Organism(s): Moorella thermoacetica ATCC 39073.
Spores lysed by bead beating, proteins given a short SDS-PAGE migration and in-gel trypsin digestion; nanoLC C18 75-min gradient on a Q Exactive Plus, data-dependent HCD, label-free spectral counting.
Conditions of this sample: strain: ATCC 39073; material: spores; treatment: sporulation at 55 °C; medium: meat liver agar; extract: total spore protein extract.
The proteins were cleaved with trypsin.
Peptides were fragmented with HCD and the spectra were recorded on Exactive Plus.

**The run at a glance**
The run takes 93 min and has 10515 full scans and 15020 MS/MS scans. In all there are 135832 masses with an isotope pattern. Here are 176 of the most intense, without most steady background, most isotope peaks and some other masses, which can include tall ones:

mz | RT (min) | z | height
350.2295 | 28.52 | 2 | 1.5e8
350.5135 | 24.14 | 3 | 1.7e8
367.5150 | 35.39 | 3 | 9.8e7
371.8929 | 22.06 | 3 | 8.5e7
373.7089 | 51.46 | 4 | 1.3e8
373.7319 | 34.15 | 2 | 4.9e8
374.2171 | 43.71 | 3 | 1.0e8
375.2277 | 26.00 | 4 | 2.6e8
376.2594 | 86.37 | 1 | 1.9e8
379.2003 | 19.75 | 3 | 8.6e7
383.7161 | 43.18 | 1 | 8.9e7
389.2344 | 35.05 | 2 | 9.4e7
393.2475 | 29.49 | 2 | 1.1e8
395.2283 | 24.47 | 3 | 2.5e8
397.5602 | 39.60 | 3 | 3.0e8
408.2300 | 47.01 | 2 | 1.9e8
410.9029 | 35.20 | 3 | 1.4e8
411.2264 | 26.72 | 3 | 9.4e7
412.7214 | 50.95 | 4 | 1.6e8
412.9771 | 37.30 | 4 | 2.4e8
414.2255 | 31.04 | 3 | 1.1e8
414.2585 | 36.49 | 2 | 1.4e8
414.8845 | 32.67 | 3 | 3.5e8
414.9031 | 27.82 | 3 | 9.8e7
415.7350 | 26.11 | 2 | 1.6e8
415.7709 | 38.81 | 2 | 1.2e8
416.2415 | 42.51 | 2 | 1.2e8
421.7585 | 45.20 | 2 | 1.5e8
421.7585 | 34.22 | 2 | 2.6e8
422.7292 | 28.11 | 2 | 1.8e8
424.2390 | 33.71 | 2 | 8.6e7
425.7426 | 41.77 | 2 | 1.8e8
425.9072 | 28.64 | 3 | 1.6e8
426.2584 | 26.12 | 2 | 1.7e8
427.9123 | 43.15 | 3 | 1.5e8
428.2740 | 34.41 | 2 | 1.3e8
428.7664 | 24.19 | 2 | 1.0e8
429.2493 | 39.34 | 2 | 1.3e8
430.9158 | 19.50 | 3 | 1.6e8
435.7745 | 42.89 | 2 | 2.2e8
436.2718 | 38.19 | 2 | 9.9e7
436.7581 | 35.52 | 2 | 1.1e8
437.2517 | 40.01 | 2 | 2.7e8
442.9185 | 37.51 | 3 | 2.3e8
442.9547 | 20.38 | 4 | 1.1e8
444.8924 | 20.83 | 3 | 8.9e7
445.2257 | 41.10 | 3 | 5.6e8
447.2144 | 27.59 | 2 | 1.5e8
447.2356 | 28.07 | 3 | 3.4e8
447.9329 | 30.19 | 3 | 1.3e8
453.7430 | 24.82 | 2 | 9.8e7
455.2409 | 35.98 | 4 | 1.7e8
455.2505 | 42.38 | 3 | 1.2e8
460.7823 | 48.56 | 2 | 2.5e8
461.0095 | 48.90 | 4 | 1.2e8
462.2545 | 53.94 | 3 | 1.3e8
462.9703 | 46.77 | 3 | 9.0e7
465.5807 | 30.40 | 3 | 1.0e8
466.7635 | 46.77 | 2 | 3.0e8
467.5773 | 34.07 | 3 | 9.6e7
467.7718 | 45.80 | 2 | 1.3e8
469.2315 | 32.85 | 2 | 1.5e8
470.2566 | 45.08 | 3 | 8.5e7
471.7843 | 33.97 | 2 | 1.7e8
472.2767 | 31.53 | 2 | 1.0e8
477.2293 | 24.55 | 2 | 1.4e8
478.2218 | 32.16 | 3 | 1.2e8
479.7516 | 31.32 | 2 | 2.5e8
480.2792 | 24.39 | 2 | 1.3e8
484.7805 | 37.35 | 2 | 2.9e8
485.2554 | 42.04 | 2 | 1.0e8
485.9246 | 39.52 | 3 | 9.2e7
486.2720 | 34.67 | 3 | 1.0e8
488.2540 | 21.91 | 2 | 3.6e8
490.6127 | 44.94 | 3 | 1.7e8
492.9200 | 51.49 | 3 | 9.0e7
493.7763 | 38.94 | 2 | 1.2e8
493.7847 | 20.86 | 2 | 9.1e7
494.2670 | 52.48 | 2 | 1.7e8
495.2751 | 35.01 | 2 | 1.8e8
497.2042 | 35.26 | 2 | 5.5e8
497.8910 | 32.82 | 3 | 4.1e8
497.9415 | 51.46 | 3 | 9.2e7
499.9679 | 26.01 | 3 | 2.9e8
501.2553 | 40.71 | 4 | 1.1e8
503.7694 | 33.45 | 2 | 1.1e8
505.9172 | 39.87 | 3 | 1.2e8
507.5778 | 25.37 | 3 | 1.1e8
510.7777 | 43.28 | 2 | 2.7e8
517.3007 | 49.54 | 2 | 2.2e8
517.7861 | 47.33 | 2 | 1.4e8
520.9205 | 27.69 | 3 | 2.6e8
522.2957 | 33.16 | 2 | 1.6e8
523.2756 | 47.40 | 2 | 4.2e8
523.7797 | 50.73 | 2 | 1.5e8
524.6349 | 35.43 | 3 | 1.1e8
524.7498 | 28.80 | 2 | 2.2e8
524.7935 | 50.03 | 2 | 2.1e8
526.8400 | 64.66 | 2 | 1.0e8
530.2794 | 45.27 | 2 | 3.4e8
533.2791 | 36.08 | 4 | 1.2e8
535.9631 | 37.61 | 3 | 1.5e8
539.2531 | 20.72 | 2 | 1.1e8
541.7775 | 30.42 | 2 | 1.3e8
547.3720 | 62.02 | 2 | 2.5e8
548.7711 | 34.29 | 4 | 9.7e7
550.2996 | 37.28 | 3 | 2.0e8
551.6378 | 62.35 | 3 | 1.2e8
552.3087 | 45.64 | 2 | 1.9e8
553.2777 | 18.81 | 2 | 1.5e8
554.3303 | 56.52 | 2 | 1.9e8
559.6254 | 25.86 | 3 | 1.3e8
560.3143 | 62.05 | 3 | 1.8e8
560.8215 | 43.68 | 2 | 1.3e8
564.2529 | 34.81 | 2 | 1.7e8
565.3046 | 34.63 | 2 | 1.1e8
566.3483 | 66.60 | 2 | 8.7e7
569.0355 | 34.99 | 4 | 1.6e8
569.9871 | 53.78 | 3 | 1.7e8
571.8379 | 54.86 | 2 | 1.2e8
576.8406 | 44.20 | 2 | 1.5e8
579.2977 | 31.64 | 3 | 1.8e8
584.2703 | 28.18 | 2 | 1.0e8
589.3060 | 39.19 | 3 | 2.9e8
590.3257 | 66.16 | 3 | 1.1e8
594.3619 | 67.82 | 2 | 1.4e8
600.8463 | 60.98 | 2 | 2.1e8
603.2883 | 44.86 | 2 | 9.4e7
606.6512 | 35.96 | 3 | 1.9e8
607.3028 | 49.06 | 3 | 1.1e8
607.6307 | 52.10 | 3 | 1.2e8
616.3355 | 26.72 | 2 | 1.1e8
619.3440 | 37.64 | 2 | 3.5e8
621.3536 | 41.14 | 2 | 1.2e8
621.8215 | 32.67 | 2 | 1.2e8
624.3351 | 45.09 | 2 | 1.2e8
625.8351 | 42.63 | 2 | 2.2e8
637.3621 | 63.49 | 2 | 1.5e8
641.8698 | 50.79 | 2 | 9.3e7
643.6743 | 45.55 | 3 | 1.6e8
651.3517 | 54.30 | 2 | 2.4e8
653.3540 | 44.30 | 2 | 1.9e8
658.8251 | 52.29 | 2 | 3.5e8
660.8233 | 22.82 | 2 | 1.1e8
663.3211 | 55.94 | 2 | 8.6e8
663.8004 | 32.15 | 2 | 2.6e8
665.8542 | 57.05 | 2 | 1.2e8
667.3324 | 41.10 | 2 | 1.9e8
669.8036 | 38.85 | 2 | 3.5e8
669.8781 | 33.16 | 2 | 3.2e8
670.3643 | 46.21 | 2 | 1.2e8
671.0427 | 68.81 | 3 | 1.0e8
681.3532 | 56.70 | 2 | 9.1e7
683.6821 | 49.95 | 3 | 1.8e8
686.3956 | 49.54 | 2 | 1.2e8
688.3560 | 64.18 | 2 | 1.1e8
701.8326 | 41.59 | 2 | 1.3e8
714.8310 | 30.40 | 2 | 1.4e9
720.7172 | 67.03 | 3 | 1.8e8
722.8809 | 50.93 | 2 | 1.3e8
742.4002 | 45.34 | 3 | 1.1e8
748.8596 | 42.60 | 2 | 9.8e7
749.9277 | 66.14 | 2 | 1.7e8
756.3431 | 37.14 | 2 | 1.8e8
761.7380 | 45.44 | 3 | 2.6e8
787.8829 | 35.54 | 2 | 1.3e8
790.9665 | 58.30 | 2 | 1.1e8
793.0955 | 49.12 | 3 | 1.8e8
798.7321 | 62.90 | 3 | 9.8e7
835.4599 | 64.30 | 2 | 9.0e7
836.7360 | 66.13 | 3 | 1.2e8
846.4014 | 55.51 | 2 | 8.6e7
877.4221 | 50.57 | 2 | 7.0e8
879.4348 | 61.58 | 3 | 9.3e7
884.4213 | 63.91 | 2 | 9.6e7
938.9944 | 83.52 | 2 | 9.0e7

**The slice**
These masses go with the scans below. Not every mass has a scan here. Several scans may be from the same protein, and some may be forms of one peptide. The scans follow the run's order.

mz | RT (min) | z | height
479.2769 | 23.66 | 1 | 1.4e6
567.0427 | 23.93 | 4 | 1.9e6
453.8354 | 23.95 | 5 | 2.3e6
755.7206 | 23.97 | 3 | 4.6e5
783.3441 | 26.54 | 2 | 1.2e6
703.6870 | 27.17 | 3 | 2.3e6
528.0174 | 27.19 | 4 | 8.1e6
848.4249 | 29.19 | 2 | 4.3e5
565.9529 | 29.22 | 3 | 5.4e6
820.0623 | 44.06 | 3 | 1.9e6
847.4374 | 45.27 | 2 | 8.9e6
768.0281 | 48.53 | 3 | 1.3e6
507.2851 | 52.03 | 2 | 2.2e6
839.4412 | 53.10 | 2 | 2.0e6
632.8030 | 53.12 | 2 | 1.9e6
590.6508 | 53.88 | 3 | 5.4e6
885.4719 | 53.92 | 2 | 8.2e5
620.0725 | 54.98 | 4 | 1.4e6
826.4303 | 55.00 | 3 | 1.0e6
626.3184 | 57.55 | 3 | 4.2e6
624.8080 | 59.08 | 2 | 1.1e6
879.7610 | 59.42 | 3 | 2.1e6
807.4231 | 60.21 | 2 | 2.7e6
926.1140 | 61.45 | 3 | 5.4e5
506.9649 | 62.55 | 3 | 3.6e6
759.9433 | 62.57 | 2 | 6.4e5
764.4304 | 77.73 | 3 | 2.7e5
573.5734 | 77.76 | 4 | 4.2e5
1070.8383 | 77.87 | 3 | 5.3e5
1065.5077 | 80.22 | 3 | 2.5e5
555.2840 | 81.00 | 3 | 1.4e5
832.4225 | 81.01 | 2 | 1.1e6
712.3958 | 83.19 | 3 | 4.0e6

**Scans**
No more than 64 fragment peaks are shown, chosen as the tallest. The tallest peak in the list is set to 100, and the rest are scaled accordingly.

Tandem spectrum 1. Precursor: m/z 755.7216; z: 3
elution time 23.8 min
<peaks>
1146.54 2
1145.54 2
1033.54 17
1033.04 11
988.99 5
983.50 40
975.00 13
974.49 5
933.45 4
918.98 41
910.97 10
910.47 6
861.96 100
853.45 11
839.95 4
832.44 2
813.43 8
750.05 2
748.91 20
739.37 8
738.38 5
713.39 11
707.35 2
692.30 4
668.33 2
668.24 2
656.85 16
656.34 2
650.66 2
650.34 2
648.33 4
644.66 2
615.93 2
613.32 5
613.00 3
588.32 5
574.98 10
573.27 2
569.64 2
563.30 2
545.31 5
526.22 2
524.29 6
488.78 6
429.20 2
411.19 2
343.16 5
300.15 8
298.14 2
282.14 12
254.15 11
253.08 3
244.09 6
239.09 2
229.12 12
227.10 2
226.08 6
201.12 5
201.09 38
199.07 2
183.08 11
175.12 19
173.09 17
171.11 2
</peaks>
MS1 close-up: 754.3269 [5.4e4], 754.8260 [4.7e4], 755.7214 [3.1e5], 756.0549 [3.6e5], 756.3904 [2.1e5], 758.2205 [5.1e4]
Peptide candidates:
1) EAVENPEALHQAPHNTPVRR [99%]
Matched peaks: 171.11 internal AV | 173.09 a2 | 175.12 y1 | 183.08 b2-H2O | 201.09 b2 | 201.12 internal VE-CO | 226.08 internal EN-H2O | 227.10 internal PE | 229.12 internal VE | 244.09 internal EN | 282.14 b3-H2O | 298.14 internal PEA | 300.15 b3 | 343.16 internal VEN | 411.19 b4-H2O | 429.20 b4 | 488.78 y8++ | 524.29 y9++ | 526.22 b5-NH3 | 588.32 y10++ | 648.33 y11-NH3++ | 656.85 y11++ | 713.39 y12++ | 748.91 y13++ | 750.05 prec-NH3+++ | 813.43 y14++ | 853.45 y15-NH3++ | 861.96 y15++ | 910.47 y16-NH3++ | 910.97 y16-NH3++ 13C | 918.98 y16++ | 974.49 y17-H2O++ | 975.00 y17-NH3++ | 983.50 y17++ | 1033.04 y18++ | 1033.54 y18++ 13C

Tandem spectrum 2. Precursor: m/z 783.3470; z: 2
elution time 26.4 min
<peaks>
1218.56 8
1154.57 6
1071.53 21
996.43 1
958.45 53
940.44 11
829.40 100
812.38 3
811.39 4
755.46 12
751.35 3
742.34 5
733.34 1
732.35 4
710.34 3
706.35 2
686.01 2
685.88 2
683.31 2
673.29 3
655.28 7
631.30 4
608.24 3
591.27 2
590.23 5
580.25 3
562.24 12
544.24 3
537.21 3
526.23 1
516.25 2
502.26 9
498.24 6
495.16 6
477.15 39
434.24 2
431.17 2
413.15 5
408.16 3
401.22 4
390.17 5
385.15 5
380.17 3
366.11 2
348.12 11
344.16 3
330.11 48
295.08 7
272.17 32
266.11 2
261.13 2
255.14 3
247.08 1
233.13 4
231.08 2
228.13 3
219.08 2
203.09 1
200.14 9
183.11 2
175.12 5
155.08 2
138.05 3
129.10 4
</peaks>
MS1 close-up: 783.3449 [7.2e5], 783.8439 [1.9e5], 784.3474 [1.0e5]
Peptide candidates:
1) EAM(ox)M(ox)IEPTETEPR [99%]
Matched peaks: 175.12 y1 | 219.08 internal AM(ox) | 233.13 internal M(ox)I-CO | 255.14 y2-NH3 | 261.13 internal M(ox)I | 272.17 y2 | 295.08 internal M(ox)M(ox) | 330.11 b3-H2O | 348.12 b3 | 366.11 internal AM(ox)M(ox) | 390.17 internal M(ox)IE | 401.22 y3 | 408.16 internal M(ox)M(ox)I | 477.15 b4-H2O | 495.16 b4 | 502.26 y4 | 537.21 internal M(ox)M(ox)IE | 544.24 b5-CH4SO | 580.25 a5 | 590.23 b5-H2O | 608.24 b5 | 631.30 y5 | 673.29 b6-CH4SO | 683.31 y11++ | 732.35 y6 | 751.35 prec-CH4SO++ | 811.39 y7-H2O | 812.38 y7-NH3 | 829.40 y7 | 940.44 y8-H2O | 958.45 y8 | 1071.53 y9 | 1154.57 y10-CH4SO | 1218.56 y10

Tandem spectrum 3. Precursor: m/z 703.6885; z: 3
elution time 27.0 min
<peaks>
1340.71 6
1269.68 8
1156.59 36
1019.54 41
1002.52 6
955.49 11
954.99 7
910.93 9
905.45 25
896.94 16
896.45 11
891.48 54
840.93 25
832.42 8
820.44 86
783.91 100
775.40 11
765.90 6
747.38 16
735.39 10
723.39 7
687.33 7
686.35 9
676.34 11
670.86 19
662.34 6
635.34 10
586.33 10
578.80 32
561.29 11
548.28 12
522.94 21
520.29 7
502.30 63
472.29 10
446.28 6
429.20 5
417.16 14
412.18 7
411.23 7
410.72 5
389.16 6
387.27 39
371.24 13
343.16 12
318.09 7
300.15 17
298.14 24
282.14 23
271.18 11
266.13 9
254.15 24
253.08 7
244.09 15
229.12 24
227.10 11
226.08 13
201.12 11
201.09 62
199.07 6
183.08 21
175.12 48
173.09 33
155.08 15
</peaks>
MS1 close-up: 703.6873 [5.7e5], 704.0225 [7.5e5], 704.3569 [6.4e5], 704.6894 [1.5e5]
Compared with scan 1, the neutral mass is about 156.10 Da lighter. Shared peaks include scan 1's b2, b3, b4 and y1. Moved by the same mass, divided by the ion's charge: scan 1's y8++ to 410.72 (y7++ here), y11++ to 578.80 (y10++ here), y12++ to 635.34 (y11++ here), y13++ to 670.86 (y12++ here), y14++ to 735.39 (y13++ here).
Peptide candidates:
1) EAVENPEALHQAPHNTPVR [99%]
Matched peaks: 173.09 a2 | 175.12 y1 | 183.08 b2-H2O | 201.09 b2 | 201.12 internal VE-CO | 226.08 internal EN-H2O | 227.10 internal PE | 229.12 internal VE | 244.09 internal EN | 266.13 internal HQ | 282.14 b3-H2O | 298.14 internal PEA | 300.15 b3 | 343.16 internal VEN | 371.24 y3 | 410.72 y7++ | 412.18 internal NPEA | 429.20 b4 | 472.29 y4 | 548.28 internal PEALH | 578.80 y10++ | 586.33 y5 | 635.34 y11++ | 670.86 y12++ | 676.34 internal PEALHQ | 723.39 y6 | 735.39 y13++ | 775.40 y14-NH3++ | 783.91 y14++ | 820.44 y7 | 832.42 y15-NH3++ | 840.93 y15++ | 891.48 y8 | 896.45 y16-H2O++ | 896.94 y16-NH3++ | 905.45 y16++ | 954.99 y17++ | 955.49 y17++ 13C | 1002.52 y9-NH3 | 1019.54 y9 | 1156.59 y10 | 1269.68 y11 | 1340.71 y12

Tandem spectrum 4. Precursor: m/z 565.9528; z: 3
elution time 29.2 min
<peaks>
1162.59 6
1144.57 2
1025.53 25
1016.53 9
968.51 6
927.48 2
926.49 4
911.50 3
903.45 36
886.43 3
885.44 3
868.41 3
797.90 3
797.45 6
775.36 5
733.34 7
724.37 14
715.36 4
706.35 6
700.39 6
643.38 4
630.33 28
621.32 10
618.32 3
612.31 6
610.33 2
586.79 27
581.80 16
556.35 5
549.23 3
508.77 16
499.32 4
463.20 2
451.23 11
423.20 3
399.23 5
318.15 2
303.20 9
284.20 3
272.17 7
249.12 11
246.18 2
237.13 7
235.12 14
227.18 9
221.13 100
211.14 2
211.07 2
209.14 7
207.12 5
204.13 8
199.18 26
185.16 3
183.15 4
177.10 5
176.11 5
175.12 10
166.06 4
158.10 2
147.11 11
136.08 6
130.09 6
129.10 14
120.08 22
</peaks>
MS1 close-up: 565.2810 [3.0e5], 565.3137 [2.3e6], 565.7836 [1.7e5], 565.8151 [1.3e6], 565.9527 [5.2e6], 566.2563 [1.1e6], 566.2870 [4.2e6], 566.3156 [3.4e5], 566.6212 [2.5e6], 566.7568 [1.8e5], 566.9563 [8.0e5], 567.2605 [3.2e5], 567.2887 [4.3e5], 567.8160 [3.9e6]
Peptide candidates:
1) TFSTPHGGGGPGSGPVGVK [99%]
Matched peaks: 120.08 imm F | 129.10 y1-H2O | 130.09 y1-NH3 | 147.11 y1 | 207.12 internal PH-CO | 221.13 a2 | 235.12 internal PH | 246.18 y2 | 249.12 b2 | 303.20 y3 | 318.15 b3-H2O | 399.23 y9++ | 423.20 internal STPH | 463.20 internal PHGGGG | 499.32 y5 | 556.35 y6 | 581.80 y14++ | 621.32 y15-H2O++ | 630.33 y15++ | 643.38 y7 | 715.36 y17-H2O++ | 724.37 y17++ | 797.45 y9 | 797.90 y18++ | 911.50 y11 | 968.51 y12 | 1025.53 y13 | 1144.57 y14-H2O | 1162.59 y14

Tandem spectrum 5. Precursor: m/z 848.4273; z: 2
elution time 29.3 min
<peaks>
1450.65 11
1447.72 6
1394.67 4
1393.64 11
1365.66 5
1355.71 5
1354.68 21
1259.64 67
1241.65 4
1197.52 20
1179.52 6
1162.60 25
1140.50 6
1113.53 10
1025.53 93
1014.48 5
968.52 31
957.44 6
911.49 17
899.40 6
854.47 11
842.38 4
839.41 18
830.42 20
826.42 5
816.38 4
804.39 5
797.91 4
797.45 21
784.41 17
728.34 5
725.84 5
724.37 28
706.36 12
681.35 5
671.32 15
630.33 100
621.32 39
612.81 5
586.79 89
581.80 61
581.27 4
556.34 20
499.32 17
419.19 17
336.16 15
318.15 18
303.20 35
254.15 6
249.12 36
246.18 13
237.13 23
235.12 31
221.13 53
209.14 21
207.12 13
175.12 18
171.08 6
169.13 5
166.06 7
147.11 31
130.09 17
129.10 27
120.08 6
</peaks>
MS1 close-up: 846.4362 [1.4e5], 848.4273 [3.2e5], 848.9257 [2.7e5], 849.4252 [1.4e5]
The same neutral mass as scan 4, in a different charge state and at about the same time. Shared peaks include that scan's y11, y12, y13, y14, y14++, y15++, y17++ and y18++.
Peptide candidates:
1) TFSTPHGGGGPGSGPVGVK [99%]
Matched peaks: 120.08 imm F | 129.10 y1-H2O | 130.09 y1-NH3 | 147.11 y1 | 207.12 internal PH-CO | 221.13 a2 | 235.12 internal PH | 246.18 y2 | 249.12 b2 | 254.15 internal GPV | 303.20 y3 | 318.15 b3-H2O | 336.16 b3 | 419.19 b4-H2O | 499.32 y5 | 556.34 y6 | 581.80 y14++ | 621.32 y15-H2O++ | 630.33 y15++ | 671.32 b6 | 724.37 y17++ | 725.84 b17++ | 728.34 b7 | 797.45 y9 | 797.91 y18++ | 839.41 prec-H2O++ | 842.38 b9 | 854.47 y10 | 899.40 b10 | 911.49 y11 | 968.52 y12 | 1025.53 y13 | 1140.50 b13 | 1162.60 y14 | 1179.52 b14-H2O | 1197.52 b14 | 1241.65 y15-H2O | 1259.64 y15 | 1393.64 b16 | 1447.72 y17 | 1450.65 b17

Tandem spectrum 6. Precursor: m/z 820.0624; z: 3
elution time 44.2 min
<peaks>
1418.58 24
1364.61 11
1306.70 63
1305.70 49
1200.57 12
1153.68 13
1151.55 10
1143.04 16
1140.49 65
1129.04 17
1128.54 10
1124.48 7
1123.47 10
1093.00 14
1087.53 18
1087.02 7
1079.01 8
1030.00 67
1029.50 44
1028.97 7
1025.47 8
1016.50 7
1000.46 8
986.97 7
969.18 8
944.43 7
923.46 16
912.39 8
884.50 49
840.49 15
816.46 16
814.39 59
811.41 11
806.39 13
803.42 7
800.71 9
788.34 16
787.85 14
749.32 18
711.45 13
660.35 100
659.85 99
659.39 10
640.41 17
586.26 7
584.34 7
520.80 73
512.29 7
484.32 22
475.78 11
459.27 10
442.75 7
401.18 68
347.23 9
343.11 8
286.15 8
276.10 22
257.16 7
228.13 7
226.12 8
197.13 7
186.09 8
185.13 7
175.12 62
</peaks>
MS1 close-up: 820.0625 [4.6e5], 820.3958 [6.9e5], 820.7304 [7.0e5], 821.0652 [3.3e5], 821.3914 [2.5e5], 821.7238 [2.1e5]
Peptide candidates:
1) REDGQYYLDYDRPQSIGQVR [99%]
Matched peaks: 175.12 y1 | 186.09 internal GQ | 226.12 internal PQ | 228.13 internal QV | 257.16 y2-NH3 | 286.15 b2 | 401.18 b3 | 442.75 y8++ | 459.27 y4 | 512.29 y9-NH3++ | 520.80 y9++ | 586.26 b5 | 659.39 y6 | 659.85 y11++ | 660.35 y11++ 13C | 749.32 b6 | 787.85 b12++ | 814.39 prec-NH3+++ | 884.50 y8 | 912.39 b7 | 1000.46 b16++ | 1025.47 b8 | 1028.97 b17++ | 1029.50 y17++ | 1030.00 y17++ 13C | 1087.02 y18++ | 1093.00 b18++ | 1123.47 b9-NH3 | 1140.49 b9 | 1143.04 y19-NH3++ | 1151.55 y19++ | 1418.58 b11

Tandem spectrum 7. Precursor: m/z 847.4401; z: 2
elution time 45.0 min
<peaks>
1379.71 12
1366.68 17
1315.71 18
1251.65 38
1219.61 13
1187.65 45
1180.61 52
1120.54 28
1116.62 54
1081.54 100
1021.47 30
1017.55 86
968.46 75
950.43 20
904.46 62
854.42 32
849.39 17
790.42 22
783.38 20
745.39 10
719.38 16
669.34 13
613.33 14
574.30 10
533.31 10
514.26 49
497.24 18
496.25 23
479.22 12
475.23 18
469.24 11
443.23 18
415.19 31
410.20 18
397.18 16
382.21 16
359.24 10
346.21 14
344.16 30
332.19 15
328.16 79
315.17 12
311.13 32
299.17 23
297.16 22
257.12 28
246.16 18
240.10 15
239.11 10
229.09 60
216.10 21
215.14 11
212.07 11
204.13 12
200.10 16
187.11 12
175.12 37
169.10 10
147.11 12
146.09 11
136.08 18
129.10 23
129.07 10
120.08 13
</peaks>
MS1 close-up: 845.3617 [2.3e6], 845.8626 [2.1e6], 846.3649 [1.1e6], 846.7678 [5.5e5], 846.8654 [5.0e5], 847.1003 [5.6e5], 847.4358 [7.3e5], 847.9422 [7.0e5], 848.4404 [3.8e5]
Peptide candidates:
1) VSQQAVLNANYM(ox)LAR [99%]
Matched peaks: 136.08 imm Y | 169.10 b2-H2O | 175.12 y1 | 187.11 b2 | 246.16 y2 | 297.16 b3-H2O | 299.17 internal QAV | 315.17 b3 | 328.16 internal QQA | 344.16 internal SQQ | 359.24 y3 | 415.19 internal SQQA | 443.23 b4 | 496.25 b5-H2O | 497.24 b5-NH3 | 514.26 b5 | 613.33 b6 | 669.34 y5 | 719.38 y6-CH4SO | 783.38 y6 | 790.42 y7-CH4SO | 854.42 y7 | 904.46 y8-CH4SO | 968.46 y8 | 1017.55 y9-CH4SO | 1081.54 y9 | 1116.62 y10-CH4SO | 1180.61 y10 | 1187.65 y11-CH4SO | 1251.65 y11 | 1315.71 y12-CH4SO | 1379.71 y12

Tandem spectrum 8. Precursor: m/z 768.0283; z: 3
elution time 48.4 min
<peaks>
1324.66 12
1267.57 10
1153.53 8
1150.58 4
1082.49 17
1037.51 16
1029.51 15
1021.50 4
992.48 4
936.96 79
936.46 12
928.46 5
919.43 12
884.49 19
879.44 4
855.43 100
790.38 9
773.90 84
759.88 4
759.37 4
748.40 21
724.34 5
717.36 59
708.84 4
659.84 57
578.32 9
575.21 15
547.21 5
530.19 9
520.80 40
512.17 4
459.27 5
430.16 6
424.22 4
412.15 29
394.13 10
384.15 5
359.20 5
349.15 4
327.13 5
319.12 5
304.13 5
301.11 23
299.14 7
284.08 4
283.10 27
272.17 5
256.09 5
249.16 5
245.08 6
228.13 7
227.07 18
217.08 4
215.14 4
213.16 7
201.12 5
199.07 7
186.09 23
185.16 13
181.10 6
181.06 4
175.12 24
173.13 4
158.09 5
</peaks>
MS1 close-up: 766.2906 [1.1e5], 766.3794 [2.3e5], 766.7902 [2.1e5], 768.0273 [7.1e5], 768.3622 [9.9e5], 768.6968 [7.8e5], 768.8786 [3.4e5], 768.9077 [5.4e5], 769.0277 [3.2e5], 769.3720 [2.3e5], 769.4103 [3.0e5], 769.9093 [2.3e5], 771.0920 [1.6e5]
Relative to scan 6, this peptide measures about 156.10 Da lighter. Recurring here: scan 6's y1, y4, y8, y9++, y11++ and y17++. Shifted by that mass: that scan's b3 to 245.08 (b2 here), b5 to 430.16 (b4 here).
Peptide candidates:
1) EDGQYYLDYDRPQSIGQVR [99%]
Matched peaks: 158.09 y1-NH3 | 173.13 internal SI-CO | 175.12 y1 | 186.09 internal GQ | 201.12 internal SI | 217.08 a2 | 227.07 b2-H2O | 228.13 internal QV | 245.08 b2 | 299.14 internal YY-CO | 301.11 internal DGQ | 327.13 internal YY | 349.15 internal GQY | 412.15 b4-H2O | 430.16 b4 | 459.27 y4 | 520.80 y9++ | 575.21 b5-H2O | 578.32 y10++ | 659.84 y11++ | 708.84 y12-NH3++ | 717.36 y12++ | 773.90 y13++ | 855.43 y14++ | 884.49 y8 | 928.46 y15-NH3++ | 936.96 y15++ | 992.48 y16-NH3++ | 1029.51 y17++
Probable second peptide in the scan: LVSSLTGMPVQYNK (2+), giving 213.16 b2 | 424.22 y3 | 748.40 y6 | 879.44 y7 | 936.46 y8 | 1037.51 y9 | 1324.66 y12

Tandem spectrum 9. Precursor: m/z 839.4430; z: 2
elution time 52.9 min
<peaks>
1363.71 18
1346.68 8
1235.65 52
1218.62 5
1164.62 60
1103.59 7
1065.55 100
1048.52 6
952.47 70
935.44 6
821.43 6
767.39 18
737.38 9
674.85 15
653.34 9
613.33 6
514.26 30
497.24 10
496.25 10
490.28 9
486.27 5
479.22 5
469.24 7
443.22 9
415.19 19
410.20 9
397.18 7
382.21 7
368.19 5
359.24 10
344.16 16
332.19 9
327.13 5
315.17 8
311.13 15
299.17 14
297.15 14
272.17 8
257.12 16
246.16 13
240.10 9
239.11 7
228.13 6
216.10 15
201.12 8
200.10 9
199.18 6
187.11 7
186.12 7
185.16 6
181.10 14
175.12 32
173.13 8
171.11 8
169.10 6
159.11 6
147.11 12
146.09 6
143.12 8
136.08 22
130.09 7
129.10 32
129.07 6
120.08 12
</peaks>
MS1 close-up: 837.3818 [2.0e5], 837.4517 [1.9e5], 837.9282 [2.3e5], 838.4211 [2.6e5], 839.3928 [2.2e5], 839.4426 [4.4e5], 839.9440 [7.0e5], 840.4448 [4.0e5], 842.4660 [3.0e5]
Compared with scan 7, the neutral mass is about 15.99 Da lighter. The peaks in common include scan 7's b2, b3, b4, b5, b6, y1, y2 and y3. Shifted by that mass: that scan's y5 to 653.34, y6 to 767.39, y8 to 952.47, y9 to 1065.55, y10 to 1164.62.
Peptide candidates:
1) VSQQAVLNANYMLAR [99%]
Matched peaks: 136.08 imm Y | 143.12 internal AV-CO | 159.11 a2 | 169.10 b2-H2O | 171.11 internal AV | 175.12 y1 | 187.11 b2 | 200.10 internal QA | 216.10 internal SQ | 228.13 internal LN | 246.16 y2 | 257.12 internal QQ | 297.15 b3-H2O | 299.17 internal QAV | 315.17 b3 | 344.16 internal SQQ | 359.24 y3 | 415.19 internal SQQA | 443.22 b4 | 486.27 a5 | 490.28 y4 | 496.25 b5-H2O | 497.24 b5-NH3 | 514.26 b5 | 613.33 b6 | 653.34 y5 | 767.39 y6 | 935.44 y8-NH3 | 952.47 y8 | 1048.52 y9-NH3 | 1065.55 y9 | 1164.62 y10 | 1218.62 y11-NH3 | 1235.65 y11 | 1346.68 y12-NH3 | 1363.71 y12

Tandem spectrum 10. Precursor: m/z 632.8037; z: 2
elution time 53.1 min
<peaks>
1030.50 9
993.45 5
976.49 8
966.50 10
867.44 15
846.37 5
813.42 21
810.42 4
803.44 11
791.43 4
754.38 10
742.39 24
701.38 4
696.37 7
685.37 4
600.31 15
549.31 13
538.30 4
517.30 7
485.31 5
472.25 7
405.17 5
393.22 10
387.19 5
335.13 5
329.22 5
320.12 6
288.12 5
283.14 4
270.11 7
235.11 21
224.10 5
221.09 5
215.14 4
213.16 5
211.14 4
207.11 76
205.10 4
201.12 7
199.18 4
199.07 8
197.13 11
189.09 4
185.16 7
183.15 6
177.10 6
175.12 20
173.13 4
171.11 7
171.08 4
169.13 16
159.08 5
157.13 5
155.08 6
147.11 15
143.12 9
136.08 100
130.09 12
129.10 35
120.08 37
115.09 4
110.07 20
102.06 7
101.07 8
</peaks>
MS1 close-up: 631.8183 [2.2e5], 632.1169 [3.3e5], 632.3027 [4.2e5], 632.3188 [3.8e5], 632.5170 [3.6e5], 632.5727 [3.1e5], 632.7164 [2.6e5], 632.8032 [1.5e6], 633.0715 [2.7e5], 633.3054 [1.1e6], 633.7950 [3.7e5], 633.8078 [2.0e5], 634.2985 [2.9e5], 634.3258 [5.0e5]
Peptide candidates:
1) SFYGNFGVM(ox)VK [99%]
Matched peaks: 120.08 imm F | 129.10 y1-H2O | 130.09 y1-NH3 | 136.08 imm Y | 147.11 y1 | 177.10 internal FG-CO | 205.10 internal FG | 207.11 a2 | 221.09 internal YG | 235.11 b2 | 329.22 y3-CH4SO | 335.13 internal YGN | 393.22 y3 | 485.31 y5-CH4SO | 549.31 y5 | 696.37 y6 | 803.44 y8-CH4SO | 810.42 y7 | 867.44 y8 | 966.50 y9-CH4SO | 1030.50 y9

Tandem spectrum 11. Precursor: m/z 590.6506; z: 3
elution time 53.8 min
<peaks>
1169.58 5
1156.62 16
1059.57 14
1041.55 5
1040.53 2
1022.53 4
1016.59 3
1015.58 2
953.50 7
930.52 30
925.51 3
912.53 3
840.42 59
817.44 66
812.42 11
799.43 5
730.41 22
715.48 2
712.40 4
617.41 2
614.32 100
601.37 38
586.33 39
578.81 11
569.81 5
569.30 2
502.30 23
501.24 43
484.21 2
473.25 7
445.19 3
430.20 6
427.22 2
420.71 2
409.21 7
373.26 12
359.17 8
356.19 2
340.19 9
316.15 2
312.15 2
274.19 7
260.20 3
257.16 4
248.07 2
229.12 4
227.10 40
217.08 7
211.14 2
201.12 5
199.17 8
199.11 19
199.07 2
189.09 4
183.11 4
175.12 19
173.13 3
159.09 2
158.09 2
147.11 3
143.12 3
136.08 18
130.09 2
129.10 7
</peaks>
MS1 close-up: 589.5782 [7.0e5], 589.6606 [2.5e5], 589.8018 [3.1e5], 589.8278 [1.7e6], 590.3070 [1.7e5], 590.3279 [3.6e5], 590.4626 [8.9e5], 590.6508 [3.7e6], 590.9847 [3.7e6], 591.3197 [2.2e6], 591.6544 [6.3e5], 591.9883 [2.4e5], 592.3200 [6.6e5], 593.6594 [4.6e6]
Peptide candidates:
1) RSDAALPELSEVEVVR [99%]
Matched peaks: 158.09 y1-NH3 | 173.13 internal LS-CO | 175.12 y1 | 183.11 internal LS-H2O | 189.09 internal SE-CO | 199.07 internal SE-H2O | 199.11 internal PE-CO | 201.12 internal LS | 211.14 internal LP | 217.08 internal SE | 227.10 internal PE | 229.12 internal EV | 257.16 y2-NH3 | 274.19 y2 | 316.15 internal SEV | 340.19 internal LPE | 356.19 b7++ | 359.17 b3 | 373.26 y3 | 420.71 b8++ | 427.22 internal PELS | 430.20 b4 | 445.19 internal SEVE | 473.25 a5 | 484.21 b5-NH3 | 501.24 b5 | 502.30 y4 | 569.81 y10-H2O++ | 578.81 y10++ | 586.33 a6 | 601.37 y5 | 614.32 b6 | 712.40 y6-H2O | 730.41 y6 | 799.43 y7-H2O | 812.42 a8 | 817.44 y7 | 840.42 b8 | 925.51 a9 | 930.52 y8 | 953.50 b9 | 1022.53 b10-H2O | 1040.53 b10 | 1041.55 y9-H2O | 1059.57 y9 | 1156.62 y10 | 1169.58 b11

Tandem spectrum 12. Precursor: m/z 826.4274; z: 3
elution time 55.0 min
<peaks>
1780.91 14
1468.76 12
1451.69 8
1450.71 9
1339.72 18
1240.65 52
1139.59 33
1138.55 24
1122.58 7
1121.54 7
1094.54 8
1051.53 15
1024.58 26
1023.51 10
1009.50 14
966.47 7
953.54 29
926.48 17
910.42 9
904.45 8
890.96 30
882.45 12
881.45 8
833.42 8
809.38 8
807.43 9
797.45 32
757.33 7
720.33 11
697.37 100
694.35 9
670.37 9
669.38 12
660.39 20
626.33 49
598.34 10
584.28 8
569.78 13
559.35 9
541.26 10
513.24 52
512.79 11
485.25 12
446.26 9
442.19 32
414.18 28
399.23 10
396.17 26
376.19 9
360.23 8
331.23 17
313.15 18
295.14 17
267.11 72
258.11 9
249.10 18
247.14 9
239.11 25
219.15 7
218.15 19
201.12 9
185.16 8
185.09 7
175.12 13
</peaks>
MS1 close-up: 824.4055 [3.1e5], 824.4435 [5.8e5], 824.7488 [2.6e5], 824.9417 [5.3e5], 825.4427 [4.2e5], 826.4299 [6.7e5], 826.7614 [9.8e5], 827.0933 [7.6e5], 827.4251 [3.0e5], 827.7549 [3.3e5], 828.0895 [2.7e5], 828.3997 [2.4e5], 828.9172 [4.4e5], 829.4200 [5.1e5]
Peptide candidates:
1) HEFVIAPSQEVTDAGVHTLDIAK [99%]
Matched peaks: 185.09 internal PS | 201.12 y2-NH3 | 218.15 y2 | 219.15 internal FV-CO | 239.11 a2 | 247.14 internal FV | 249.10 b2-H2O | 258.11 internal QE | 267.11 b2 | 295.14 internal PSQ-H2O | 313.15 internal PSQ | 331.23 y3 | 360.23 internal FVI | 376.19 internal EFV | 396.17 b3-H2O | 399.23 y7++ | 414.18 b3 | 442.19 internal PSQE | 446.26 y4 | 485.25 a4 | 512.79 y10++ | 513.24 b4 | 541.26 internal PSQEV | 559.35 y5 | 569.78 b10++ | 626.33 b5 | 660.39 y6 | 669.38 a6 | 697.37 b6 | 797.45 y7 | 833.42 y16-H2O++ | 881.45 b8 | 882.45 y17-NH3++ | 890.96 y17++ | 926.48 y18++ | 953.54 y9 | 1009.50 b9 | 1024.58 y10 | 1122.58 y11-NH3 | 1138.55 b10 | 1240.65 y12 | 1339.72 y13 | 1468.76 y14 | 1780.91 y17

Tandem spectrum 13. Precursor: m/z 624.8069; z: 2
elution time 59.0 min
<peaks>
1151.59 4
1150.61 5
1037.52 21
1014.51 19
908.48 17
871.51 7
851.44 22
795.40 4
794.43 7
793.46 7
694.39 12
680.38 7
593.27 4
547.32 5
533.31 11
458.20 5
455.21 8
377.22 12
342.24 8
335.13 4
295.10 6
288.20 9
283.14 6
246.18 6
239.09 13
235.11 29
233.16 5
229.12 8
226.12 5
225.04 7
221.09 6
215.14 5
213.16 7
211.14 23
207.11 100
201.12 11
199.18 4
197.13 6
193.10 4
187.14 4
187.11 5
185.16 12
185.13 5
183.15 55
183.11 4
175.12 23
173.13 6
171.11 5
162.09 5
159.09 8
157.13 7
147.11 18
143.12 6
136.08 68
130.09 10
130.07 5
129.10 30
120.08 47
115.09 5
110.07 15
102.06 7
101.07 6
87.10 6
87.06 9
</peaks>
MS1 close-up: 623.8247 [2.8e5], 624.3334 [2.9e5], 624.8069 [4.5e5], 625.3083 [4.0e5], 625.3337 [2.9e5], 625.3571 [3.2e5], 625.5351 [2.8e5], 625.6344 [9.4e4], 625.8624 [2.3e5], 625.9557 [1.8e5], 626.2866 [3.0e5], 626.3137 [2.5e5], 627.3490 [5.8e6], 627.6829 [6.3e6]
Relative to scan 10, this peptide measures about 15.99 Da lighter. Recurring here: scan 10's b2 and y1. Moved by the same mass: that scan's y3 to 377.22, y5 to 533.31, y6 to 680.38, y7 to 794.43, y8 to 851.44.
Peptide candidates:
1) SFYGNFGVMVK [99%]
Matched peaks: 87.06 imm N | 120.08 imm F | 129.10 y1-H2O | 130.09 y1-NH3 | 136.08 imm Y | 147.11 y1 | 207.11 a2 | 235.11 b2 | 246.18 y2 | 335.13 internal YGN | 377.22 y3 | 533.31 y5 | 680.38 y6 | 794.43 y7 | 851.44 y8 | 1014.51 y9

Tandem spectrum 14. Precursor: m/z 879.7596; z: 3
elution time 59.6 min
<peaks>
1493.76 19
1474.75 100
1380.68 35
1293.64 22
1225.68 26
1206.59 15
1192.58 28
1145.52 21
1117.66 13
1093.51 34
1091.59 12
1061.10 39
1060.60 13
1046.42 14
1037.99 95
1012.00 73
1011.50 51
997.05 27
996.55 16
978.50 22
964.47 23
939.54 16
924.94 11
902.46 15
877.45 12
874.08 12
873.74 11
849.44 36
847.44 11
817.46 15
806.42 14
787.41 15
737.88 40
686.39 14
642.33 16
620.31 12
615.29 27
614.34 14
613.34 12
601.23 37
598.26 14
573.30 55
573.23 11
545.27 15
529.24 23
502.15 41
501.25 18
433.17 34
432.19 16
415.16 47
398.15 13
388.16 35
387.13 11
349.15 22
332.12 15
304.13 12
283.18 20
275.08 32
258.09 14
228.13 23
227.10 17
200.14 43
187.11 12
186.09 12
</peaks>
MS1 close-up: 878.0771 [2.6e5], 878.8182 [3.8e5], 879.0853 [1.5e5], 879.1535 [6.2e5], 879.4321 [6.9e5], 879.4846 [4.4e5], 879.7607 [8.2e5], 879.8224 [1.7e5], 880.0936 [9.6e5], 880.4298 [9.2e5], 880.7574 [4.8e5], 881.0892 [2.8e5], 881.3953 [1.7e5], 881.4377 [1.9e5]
Peptide candidates:
1) QGYTLPEC(cam)DVPGKVEDYLPEATR [90%]
Matched peaks: 186.09 b2 | 283.18 internal PGK | 332.12 b3-NH3 | 349.15 b3 | 387.13 internal PEC(cam) | 432.19 b4-H2O | 433.17 b4-NH3 | 545.27 b5-H2O | 573.30 y5 | 601.23 internal PEC(cam)DV | 642.33 b6-H2O | 737.88 y13++ | 787.41 y14++ | 849.44 y7 | 874.08 prec-NH3+++ | 924.94 y16++ | 964.47 y8 | 1037.99 y18++ | 1046.42 b9-H2O | 1093.51 y9 | 1192.58 y10 | 1474.75 y13

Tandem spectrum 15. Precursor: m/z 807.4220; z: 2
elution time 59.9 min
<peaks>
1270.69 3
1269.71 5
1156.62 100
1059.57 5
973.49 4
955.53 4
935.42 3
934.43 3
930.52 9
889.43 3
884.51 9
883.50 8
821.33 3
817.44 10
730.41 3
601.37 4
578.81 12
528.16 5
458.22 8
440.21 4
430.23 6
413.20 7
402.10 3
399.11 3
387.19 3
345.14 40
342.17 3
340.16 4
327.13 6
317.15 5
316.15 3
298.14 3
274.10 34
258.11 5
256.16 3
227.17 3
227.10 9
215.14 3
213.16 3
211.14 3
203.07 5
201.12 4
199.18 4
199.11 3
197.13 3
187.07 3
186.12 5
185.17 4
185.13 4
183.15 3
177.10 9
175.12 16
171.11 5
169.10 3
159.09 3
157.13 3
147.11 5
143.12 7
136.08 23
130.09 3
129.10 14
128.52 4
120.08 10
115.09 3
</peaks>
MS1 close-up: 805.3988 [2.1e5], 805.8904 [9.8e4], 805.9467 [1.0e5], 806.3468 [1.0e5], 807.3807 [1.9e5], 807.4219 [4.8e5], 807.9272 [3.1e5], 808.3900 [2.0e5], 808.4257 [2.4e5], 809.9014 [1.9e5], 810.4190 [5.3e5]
Compared with scan 11, the neutral mass is about 156.10 Da lighter. The peaks in common include that scan's y1, y5, y6, y7, y8, y9, y10 and y10++. Moved by the same mass: that scan's b3 to 203.07 (b2 here), b4 to 274.10 (b3 here), b5 to 345.14 (b4 here), b6 to 458.22 (b5 here).
Peptide candidates:
1) SDAALPELSEVEVVR [99%]
Matched peaks: 157.13 internal AL-CO | 175.12 y1 | 183.15 internal LP-CO | 185.13 internal AL | 187.07 internal DA | 199.11 internal PE-CO | 201.12 internal LS | 203.07 b2 | 211.14 internal LP | 227.10 internal PE | 256.16 internal AAL | 258.11 internal DAA | 274.10 b3 | 298.14 internal SEV-H2O | 316.15 internal SEV | 317.15 a4 | 327.13 b4-H2O | 345.14 b4 | 430.23 a5 | 440.21 b5-H2O | 458.22 b5 | 578.81 y10++ | 601.37 y5 | 730.41 y6 | 817.44 y7 | 930.52 y8 | 1059.57 y9 | 1156.62 y10 | 1269.71 y11

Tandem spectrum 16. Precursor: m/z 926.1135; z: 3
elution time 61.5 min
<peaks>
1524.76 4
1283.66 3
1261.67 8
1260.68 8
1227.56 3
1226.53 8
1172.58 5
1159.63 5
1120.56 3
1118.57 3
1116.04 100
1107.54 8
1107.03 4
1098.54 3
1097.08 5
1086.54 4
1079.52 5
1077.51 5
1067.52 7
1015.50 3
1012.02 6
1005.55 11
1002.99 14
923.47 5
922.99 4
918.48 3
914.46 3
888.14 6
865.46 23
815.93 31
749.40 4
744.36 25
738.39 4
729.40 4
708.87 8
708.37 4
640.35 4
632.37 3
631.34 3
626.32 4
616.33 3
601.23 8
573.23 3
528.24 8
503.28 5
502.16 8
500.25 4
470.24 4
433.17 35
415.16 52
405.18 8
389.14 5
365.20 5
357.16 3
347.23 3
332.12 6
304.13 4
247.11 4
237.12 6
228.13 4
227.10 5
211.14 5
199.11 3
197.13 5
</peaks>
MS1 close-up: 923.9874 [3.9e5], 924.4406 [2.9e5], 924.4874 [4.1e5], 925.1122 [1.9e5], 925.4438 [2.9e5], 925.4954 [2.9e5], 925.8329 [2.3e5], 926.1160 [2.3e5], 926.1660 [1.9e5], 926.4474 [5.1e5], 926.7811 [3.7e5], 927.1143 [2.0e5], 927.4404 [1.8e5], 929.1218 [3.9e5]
Peptide candidates:
1) (pyro)-QGYTLPEC(cam)DVPGKVEDYLPEATRR [90%]
Matched peaks: 197.13 internal VP | 199.11 internal PE-CO | 211.14 internal LP | 227.10 internal PE | 304.13 a3 | 332.12 b3 | 365.20 y6++ | 405.18 a4 | 415.16 b4-H2O | 433.17 b4 | 502.16 internal PEC(cam)D | 503.28 y8++ | 528.24 b5-H2O | 601.23 internal PEC(cam)DV | 626.32 internal PGKVED | 729.40 y6 | 815.93 y14++ | 865.46 y15++ | 914.46 y16-NH3++ | 1002.99 y17++ | 1005.55 y8 | 1067.52 y18++ | 1107.03 y19-H2O++ | 1107.54 y19-NH3++ | 1116.04 y19++ | 1172.58 y20++

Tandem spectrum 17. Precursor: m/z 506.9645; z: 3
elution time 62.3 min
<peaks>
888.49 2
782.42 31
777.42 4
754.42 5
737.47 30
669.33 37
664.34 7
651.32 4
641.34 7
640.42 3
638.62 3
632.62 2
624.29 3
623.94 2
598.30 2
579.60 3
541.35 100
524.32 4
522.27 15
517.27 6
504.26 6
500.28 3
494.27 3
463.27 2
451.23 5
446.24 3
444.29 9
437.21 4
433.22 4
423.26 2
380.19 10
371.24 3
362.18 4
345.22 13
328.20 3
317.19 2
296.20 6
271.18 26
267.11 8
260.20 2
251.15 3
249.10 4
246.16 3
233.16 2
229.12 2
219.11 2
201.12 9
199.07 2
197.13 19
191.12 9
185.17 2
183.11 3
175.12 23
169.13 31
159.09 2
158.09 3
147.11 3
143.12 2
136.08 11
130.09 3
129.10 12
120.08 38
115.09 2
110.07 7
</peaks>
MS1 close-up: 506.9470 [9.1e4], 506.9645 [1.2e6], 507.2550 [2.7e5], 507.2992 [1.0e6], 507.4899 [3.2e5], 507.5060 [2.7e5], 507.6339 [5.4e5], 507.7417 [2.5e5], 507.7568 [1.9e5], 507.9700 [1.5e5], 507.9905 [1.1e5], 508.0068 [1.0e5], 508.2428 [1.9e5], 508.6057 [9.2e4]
Peptide candidates:
1) EHLAAFLPVPVVAR [99%]
Matched peaks: 110.07 imm H | 120.08 imm F | 158.09 y1-NH3 | 169.13 internal PV-CO | 175.12 y1 | 191.12 internal AF-CO | 197.13 internal PV | 219.11 internal AF | 246.16 y2 | 249.10 b2-H2O | 251.15 internal HL | 267.11 b2 | 271.18 y5++ | 296.20 internal VPV | 328.20 y3-NH3 | 345.22 y3 | 362.18 b3-H2O | 380.19 b3 | 433.22 b4-H2O | 444.29 y4 | 451.23 b4 | 494.27 a5 | 504.26 b5-H2O | 522.27 b5 | 524.32 y5-NH3 | 541.35 y5 | 640.42 y6 | 641.34 a6 | 651.32 b6-H2O | 669.33 b6 | 737.47 y7 | 754.42 a7 | 782.42 b7

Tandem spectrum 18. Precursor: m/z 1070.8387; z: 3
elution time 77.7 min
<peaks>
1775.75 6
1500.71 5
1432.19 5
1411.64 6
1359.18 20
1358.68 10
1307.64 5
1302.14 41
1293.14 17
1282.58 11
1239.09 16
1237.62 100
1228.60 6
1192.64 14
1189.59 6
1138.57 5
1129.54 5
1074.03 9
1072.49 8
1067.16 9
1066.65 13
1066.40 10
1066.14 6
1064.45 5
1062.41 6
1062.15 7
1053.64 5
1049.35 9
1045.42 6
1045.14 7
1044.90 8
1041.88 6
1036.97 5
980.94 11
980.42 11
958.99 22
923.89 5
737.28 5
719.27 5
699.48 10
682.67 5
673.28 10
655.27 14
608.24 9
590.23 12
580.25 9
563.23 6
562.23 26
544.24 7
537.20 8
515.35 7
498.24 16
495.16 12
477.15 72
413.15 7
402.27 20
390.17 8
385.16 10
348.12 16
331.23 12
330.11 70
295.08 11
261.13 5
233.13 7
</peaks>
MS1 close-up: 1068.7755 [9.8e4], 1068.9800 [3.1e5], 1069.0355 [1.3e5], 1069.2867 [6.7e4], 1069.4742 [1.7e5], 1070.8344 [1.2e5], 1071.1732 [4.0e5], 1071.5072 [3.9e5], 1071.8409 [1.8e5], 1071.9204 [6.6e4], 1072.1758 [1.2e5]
Compared with scan 2, this peptide measures about 1644.81 Da heavier. The peaks in common include that scan's b3, b4 and b5.
Peptide candidates:
1) EAM(ox)M(ox)IEPTETEPRENLDAFC(cam)DALIAIAK [90%]
Matched peaks: 233.13 internal M(ox)I-CO | 261.13 internal M(ox)I | 295.08 internal M(ox)M(ox) | 330.11 b3-H2O | 331.23 y3 | 348.12 b3 | 390.17 internal M(ox)IE | 402.27 y4 | 477.15 b4-H2O | 495.16 b4 | 515.35 y5 | 537.20 internal M(ox)M(ox)IE | 544.24 b5-CH4SO | 580.25 a5 | 590.23 b5-H2O | 608.24 b5 | 673.28 b6-CH4SO | 699.48 y7 | 719.27 b6-H2O | 737.28 b6 | 958.99 y17++ | 1074.03 y19++ | 1129.54 y20-H2O++ | 1138.57 y20++ | 1192.64 y11 | 1228.60 y22-H2O++ | 1237.62 y22++ | 1293.14 y23-H2O++ | 1302.14 y23++ | 1307.64 y12 | 1358.68 y24++ | 1359.18 y24++ 13C | 1432.19 y25++

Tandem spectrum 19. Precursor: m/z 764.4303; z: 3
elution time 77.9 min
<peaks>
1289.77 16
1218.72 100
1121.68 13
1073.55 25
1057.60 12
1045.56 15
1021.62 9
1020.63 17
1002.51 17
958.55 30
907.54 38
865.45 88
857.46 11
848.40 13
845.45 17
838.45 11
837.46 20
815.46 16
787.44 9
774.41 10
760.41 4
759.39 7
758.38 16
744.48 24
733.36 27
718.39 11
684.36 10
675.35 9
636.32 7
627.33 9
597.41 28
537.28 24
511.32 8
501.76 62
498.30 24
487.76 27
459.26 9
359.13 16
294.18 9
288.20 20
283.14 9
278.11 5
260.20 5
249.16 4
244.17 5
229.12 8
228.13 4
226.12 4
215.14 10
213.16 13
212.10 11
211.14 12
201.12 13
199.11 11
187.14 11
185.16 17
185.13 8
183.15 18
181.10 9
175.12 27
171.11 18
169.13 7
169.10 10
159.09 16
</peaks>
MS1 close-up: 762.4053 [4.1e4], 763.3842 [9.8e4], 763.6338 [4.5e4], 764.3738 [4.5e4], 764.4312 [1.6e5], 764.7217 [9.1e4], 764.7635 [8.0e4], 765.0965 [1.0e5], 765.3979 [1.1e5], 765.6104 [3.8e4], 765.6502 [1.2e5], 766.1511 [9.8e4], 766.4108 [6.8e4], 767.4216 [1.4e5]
Peptide candidates:
1) RLLDYGFHAPTIYFPLIVR [99%]
Matched peaks: 169.10 internal AP | 171.11 internal PT-CO | 175.12 y1 | 181.10 internal PT-H2O | 183.15 internal PL-CO | 185.16 internal IV-CO | 187.14 internal TI-CO | 199.11 internal PT | 201.12 internal LD-CO | 211.14 internal PL | 213.16 internal IV | 215.14 internal TI | 229.12 internal LD | 498.30 b4 | 501.76 b8++ | 537.28 b9++ | 597.41 y5 | 627.33 b11-H2O++ | 684.36 b12-NH3++ | 718.39 b6 | 744.48 y6 | 774.41 b13++ | 787.44 y13++ | 837.46 a7 | 865.45 b7 | 907.54 y7 | 1002.51 b8 | 1020.63 y8 | 1073.55 b9 | 1121.68 y9 | 1218.72 y10 | 1289.77 y11

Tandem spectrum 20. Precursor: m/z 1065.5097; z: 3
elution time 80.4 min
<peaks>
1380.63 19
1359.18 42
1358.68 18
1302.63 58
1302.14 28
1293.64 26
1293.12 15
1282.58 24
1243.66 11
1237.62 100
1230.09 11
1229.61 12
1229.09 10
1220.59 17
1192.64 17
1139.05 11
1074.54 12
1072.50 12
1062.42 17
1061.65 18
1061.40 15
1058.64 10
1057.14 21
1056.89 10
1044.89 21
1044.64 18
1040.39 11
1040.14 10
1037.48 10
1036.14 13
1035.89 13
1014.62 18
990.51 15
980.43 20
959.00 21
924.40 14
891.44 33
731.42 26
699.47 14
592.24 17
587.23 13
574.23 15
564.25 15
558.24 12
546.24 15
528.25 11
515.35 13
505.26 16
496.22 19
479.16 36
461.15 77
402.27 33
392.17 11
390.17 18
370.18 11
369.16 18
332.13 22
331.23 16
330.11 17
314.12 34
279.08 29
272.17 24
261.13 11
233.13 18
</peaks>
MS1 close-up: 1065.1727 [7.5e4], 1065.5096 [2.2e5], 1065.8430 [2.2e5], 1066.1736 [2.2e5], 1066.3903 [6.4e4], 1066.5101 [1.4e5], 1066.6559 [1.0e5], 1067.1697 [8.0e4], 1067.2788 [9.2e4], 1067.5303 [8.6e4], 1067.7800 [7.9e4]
Compared with scan 18, this peptide measures about 15.99 Da lighter. The peaks in common include that scan's y4, y5, y7, y11, y17++, y22++, y23++ and y24++. Shifted by that mass: that scan's b3 to 332.13, b4 to 479.16, b5 to 592.24.
Peptide candidates:
1) EAMM(ox)IEPTETEPRENLDAFC(cam)DALIAIAK [85%]
2) none of these [15%]
Matched peaks: 314.12 b3-H2O | 331.23 y3 | 332.13 b3 | 390.17 internal M(ox)IE | 392.17 internal MM(ox)I | 402.27 y4 | 461.15 b4-H2O | 479.16 b4 | 515.35 y5 | 528.25 b5-CH4SO | 558.24 internal PTETE | 564.25 a5 | 574.23 b5-H2O | 592.24 b5 | 699.47 y7 | 959.00 y17++ | 1192.64 y11 | 1229.09 y22-NH3++ | 1237.62 y22++ | 1293.12 y23-H2O++ | 1302.14 y23++ | 1302.63 y23++ 13C | 1358.68 y24++ | 1359.18 y24++ 13C

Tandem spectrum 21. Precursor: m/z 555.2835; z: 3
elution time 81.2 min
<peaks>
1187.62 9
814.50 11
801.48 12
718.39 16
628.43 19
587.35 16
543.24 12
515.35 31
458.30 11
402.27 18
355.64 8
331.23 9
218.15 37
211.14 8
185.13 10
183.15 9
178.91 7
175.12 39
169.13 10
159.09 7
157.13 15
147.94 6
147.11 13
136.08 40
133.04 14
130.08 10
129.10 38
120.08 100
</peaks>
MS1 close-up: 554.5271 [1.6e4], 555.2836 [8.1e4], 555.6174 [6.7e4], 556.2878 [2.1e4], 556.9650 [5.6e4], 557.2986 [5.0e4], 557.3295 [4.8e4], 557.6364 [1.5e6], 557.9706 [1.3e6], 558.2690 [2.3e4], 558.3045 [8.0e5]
Relative to scan 20, this peptide measures about 1530.68 Da lighter. Shared peaks include that scan's y3, y4 and y5.
Peptide candidates:
1) ENLDAFC(cam)DALIAIAK [99%]
Matched peaks: 120.08 imm F | 129.10 y1-H2O | 130.08 y1-NH3 | 133.04 imm C(cam) | 147.11 y1 | 157.13 internal AL-CO | 185.13 internal AL | 218.15 y2 | 331.23 y3 | 402.27 y4 | 515.35 y5 | 543.24 b5 | 628.43 y6 | 814.50 y8

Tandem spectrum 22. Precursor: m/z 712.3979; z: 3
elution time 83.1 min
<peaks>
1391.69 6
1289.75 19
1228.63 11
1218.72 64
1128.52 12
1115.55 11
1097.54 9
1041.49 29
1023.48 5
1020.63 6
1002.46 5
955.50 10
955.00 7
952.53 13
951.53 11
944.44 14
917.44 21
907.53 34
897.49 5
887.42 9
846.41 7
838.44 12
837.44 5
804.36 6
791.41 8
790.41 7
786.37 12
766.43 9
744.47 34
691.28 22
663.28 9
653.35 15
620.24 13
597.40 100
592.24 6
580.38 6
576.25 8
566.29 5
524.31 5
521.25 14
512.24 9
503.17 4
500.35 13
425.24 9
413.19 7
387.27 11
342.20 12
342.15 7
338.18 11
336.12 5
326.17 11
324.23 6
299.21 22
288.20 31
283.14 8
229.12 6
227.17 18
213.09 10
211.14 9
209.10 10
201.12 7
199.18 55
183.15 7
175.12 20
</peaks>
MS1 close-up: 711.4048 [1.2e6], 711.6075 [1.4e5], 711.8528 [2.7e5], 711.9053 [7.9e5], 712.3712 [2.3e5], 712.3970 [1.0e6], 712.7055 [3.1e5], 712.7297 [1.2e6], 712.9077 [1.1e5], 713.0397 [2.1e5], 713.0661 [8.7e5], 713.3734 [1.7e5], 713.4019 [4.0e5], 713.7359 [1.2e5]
Relative to scan 19, this peptide measures about 156.10 Da lighter. Shared peaks include that scan's y1, y5, y6, y7, y10 and y11. Moved by the same mass: scan 19's b4 to 342.20 (b3 here), b8 to 846.41 (b7 here), b9 to 917.44 (b8 here).
Peptide candidates:
1) LLDYGFHAPTIYFPLIVR [99%]
Matched peaks: 175.12 y1 | 183.15 internal PL-CO | 199.18 a2 | 201.12 internal LD-CO | 209.10 internal HA | 211.14 internal PL | 227.17 b2 | 229.12 internal LD | 299.21 y5++ | 324.23 internal PLI | 336.12 internal DYG | 342.15 internal GFH | 342.20 b3 | 387.27 y3 | 413.19 internal GFHA | 500.35 y4 | 580.38 y5-NH3 | 597.40 y5 | 744.47 y6 | 846.41 b7 | 897.49 y15++ | 907.53 y7 | 917.44 b8 | 955.00 y16++ | 955.50 y16++ 13C | 1097.54 b10-H2O | 1115.55 b10 | 1218.72 y10 | 1228.63 b11 | 1289.75 y11 | 1391.69 b12

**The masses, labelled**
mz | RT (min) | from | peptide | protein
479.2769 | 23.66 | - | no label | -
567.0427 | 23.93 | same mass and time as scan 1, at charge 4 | EAVENPEALHQAPHNTPVRR | gcvPB
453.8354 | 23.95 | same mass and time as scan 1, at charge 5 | EAVENPEALHQAPHNTPVRR | gcvPB
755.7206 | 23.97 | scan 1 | EAVENPEALHQAPHNTPVRR | gcvPB
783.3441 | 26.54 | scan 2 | EAM(ox)M(ox)IEPTETEPR | gcvPB
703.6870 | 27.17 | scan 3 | EAVENPEALHQAPHNTPVR | gcvPB
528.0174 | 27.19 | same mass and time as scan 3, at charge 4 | EAVENPEALHQAPHNTPVR | gcvPB
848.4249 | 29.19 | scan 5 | TFSTPHGGGGPGSGPVGVK | gcvPB
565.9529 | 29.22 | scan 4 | TFSTPHGGGGPGSGPVGVK | gcvPB
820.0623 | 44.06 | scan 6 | REDGQYYLDYDRPQSIGQVR | gcvPB
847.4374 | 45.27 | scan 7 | VSQQAVLNANYM(ox)LAR | gcvPB
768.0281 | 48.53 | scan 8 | EDGQYYLDYDRPQSIGQVR | gcvPB
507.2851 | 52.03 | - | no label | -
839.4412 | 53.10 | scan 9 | VSQQAVLNANYMLAR | gcvPB
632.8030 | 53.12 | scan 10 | SFYGNFGVM(ox)VK | gcvPB
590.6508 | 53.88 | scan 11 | RSDAALPELSEVEVVR | gcvPB
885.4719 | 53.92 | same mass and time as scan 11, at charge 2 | RSDAALPELSEVEVVR | gcvPB
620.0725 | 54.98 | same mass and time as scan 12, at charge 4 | HEFVIAPSQEVTDAGVHTLDIAK | gcvPB
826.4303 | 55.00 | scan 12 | HEFVIAPSQEVTDAGVHTLDIAK | gcvPB
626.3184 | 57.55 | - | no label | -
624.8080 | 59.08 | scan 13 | SFYGNFGVMVK | gcvPB
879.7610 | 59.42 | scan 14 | QGYTLPEC(cam)DVPGKVEDYLPEATR | gcvPB
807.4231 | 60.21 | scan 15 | SDAALPELSEVEVVR | gcvPB
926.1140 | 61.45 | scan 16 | (pyro)-QGYTLPEC(cam)DVPGKVEDYLPEATRR | gcvPB
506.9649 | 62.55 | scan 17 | EHLAAFLPVPVVAR | gcvPB
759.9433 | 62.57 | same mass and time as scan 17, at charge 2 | EHLAAFLPVPVVAR | gcvPB
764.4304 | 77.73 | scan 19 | RLLDYGFHAPTIYFPLIVR | gcvPB
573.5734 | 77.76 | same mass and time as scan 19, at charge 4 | RLLDYGFHAPTIYFPLIVR | gcvPB
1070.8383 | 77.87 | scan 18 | EAM(ox)M(ox)IEPTETEPRENLDAFC(cam)DALIAIAK | gcvPB
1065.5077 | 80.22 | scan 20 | EAMM(ox)IEPTETEPRENLDAFC(cam)DALIAIAK | gcvPB
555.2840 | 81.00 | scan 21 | ENLDAFC(cam)DALIAIAK | gcvPB
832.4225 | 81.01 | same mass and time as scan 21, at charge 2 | ENLDAFC(cam)DALIAIAK | gcvPB
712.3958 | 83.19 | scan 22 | LLDYGFHAPTIYFPLIVR | gcvPB

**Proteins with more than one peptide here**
- Scans 1, 2, 3, 4, 5, 6, 7, 8, 9, 10, 11, 12, 13, 14, 15, 16, 17, 18, 19, 20, 21 and 22: 18 peptides of Probable glycine dehydrogenase (decarboxylating) subunit 2 (gcvPB, Q2RH49). These scans cover residues 16-55, 271-334, 350-364 and 379-468 of its 485 residues.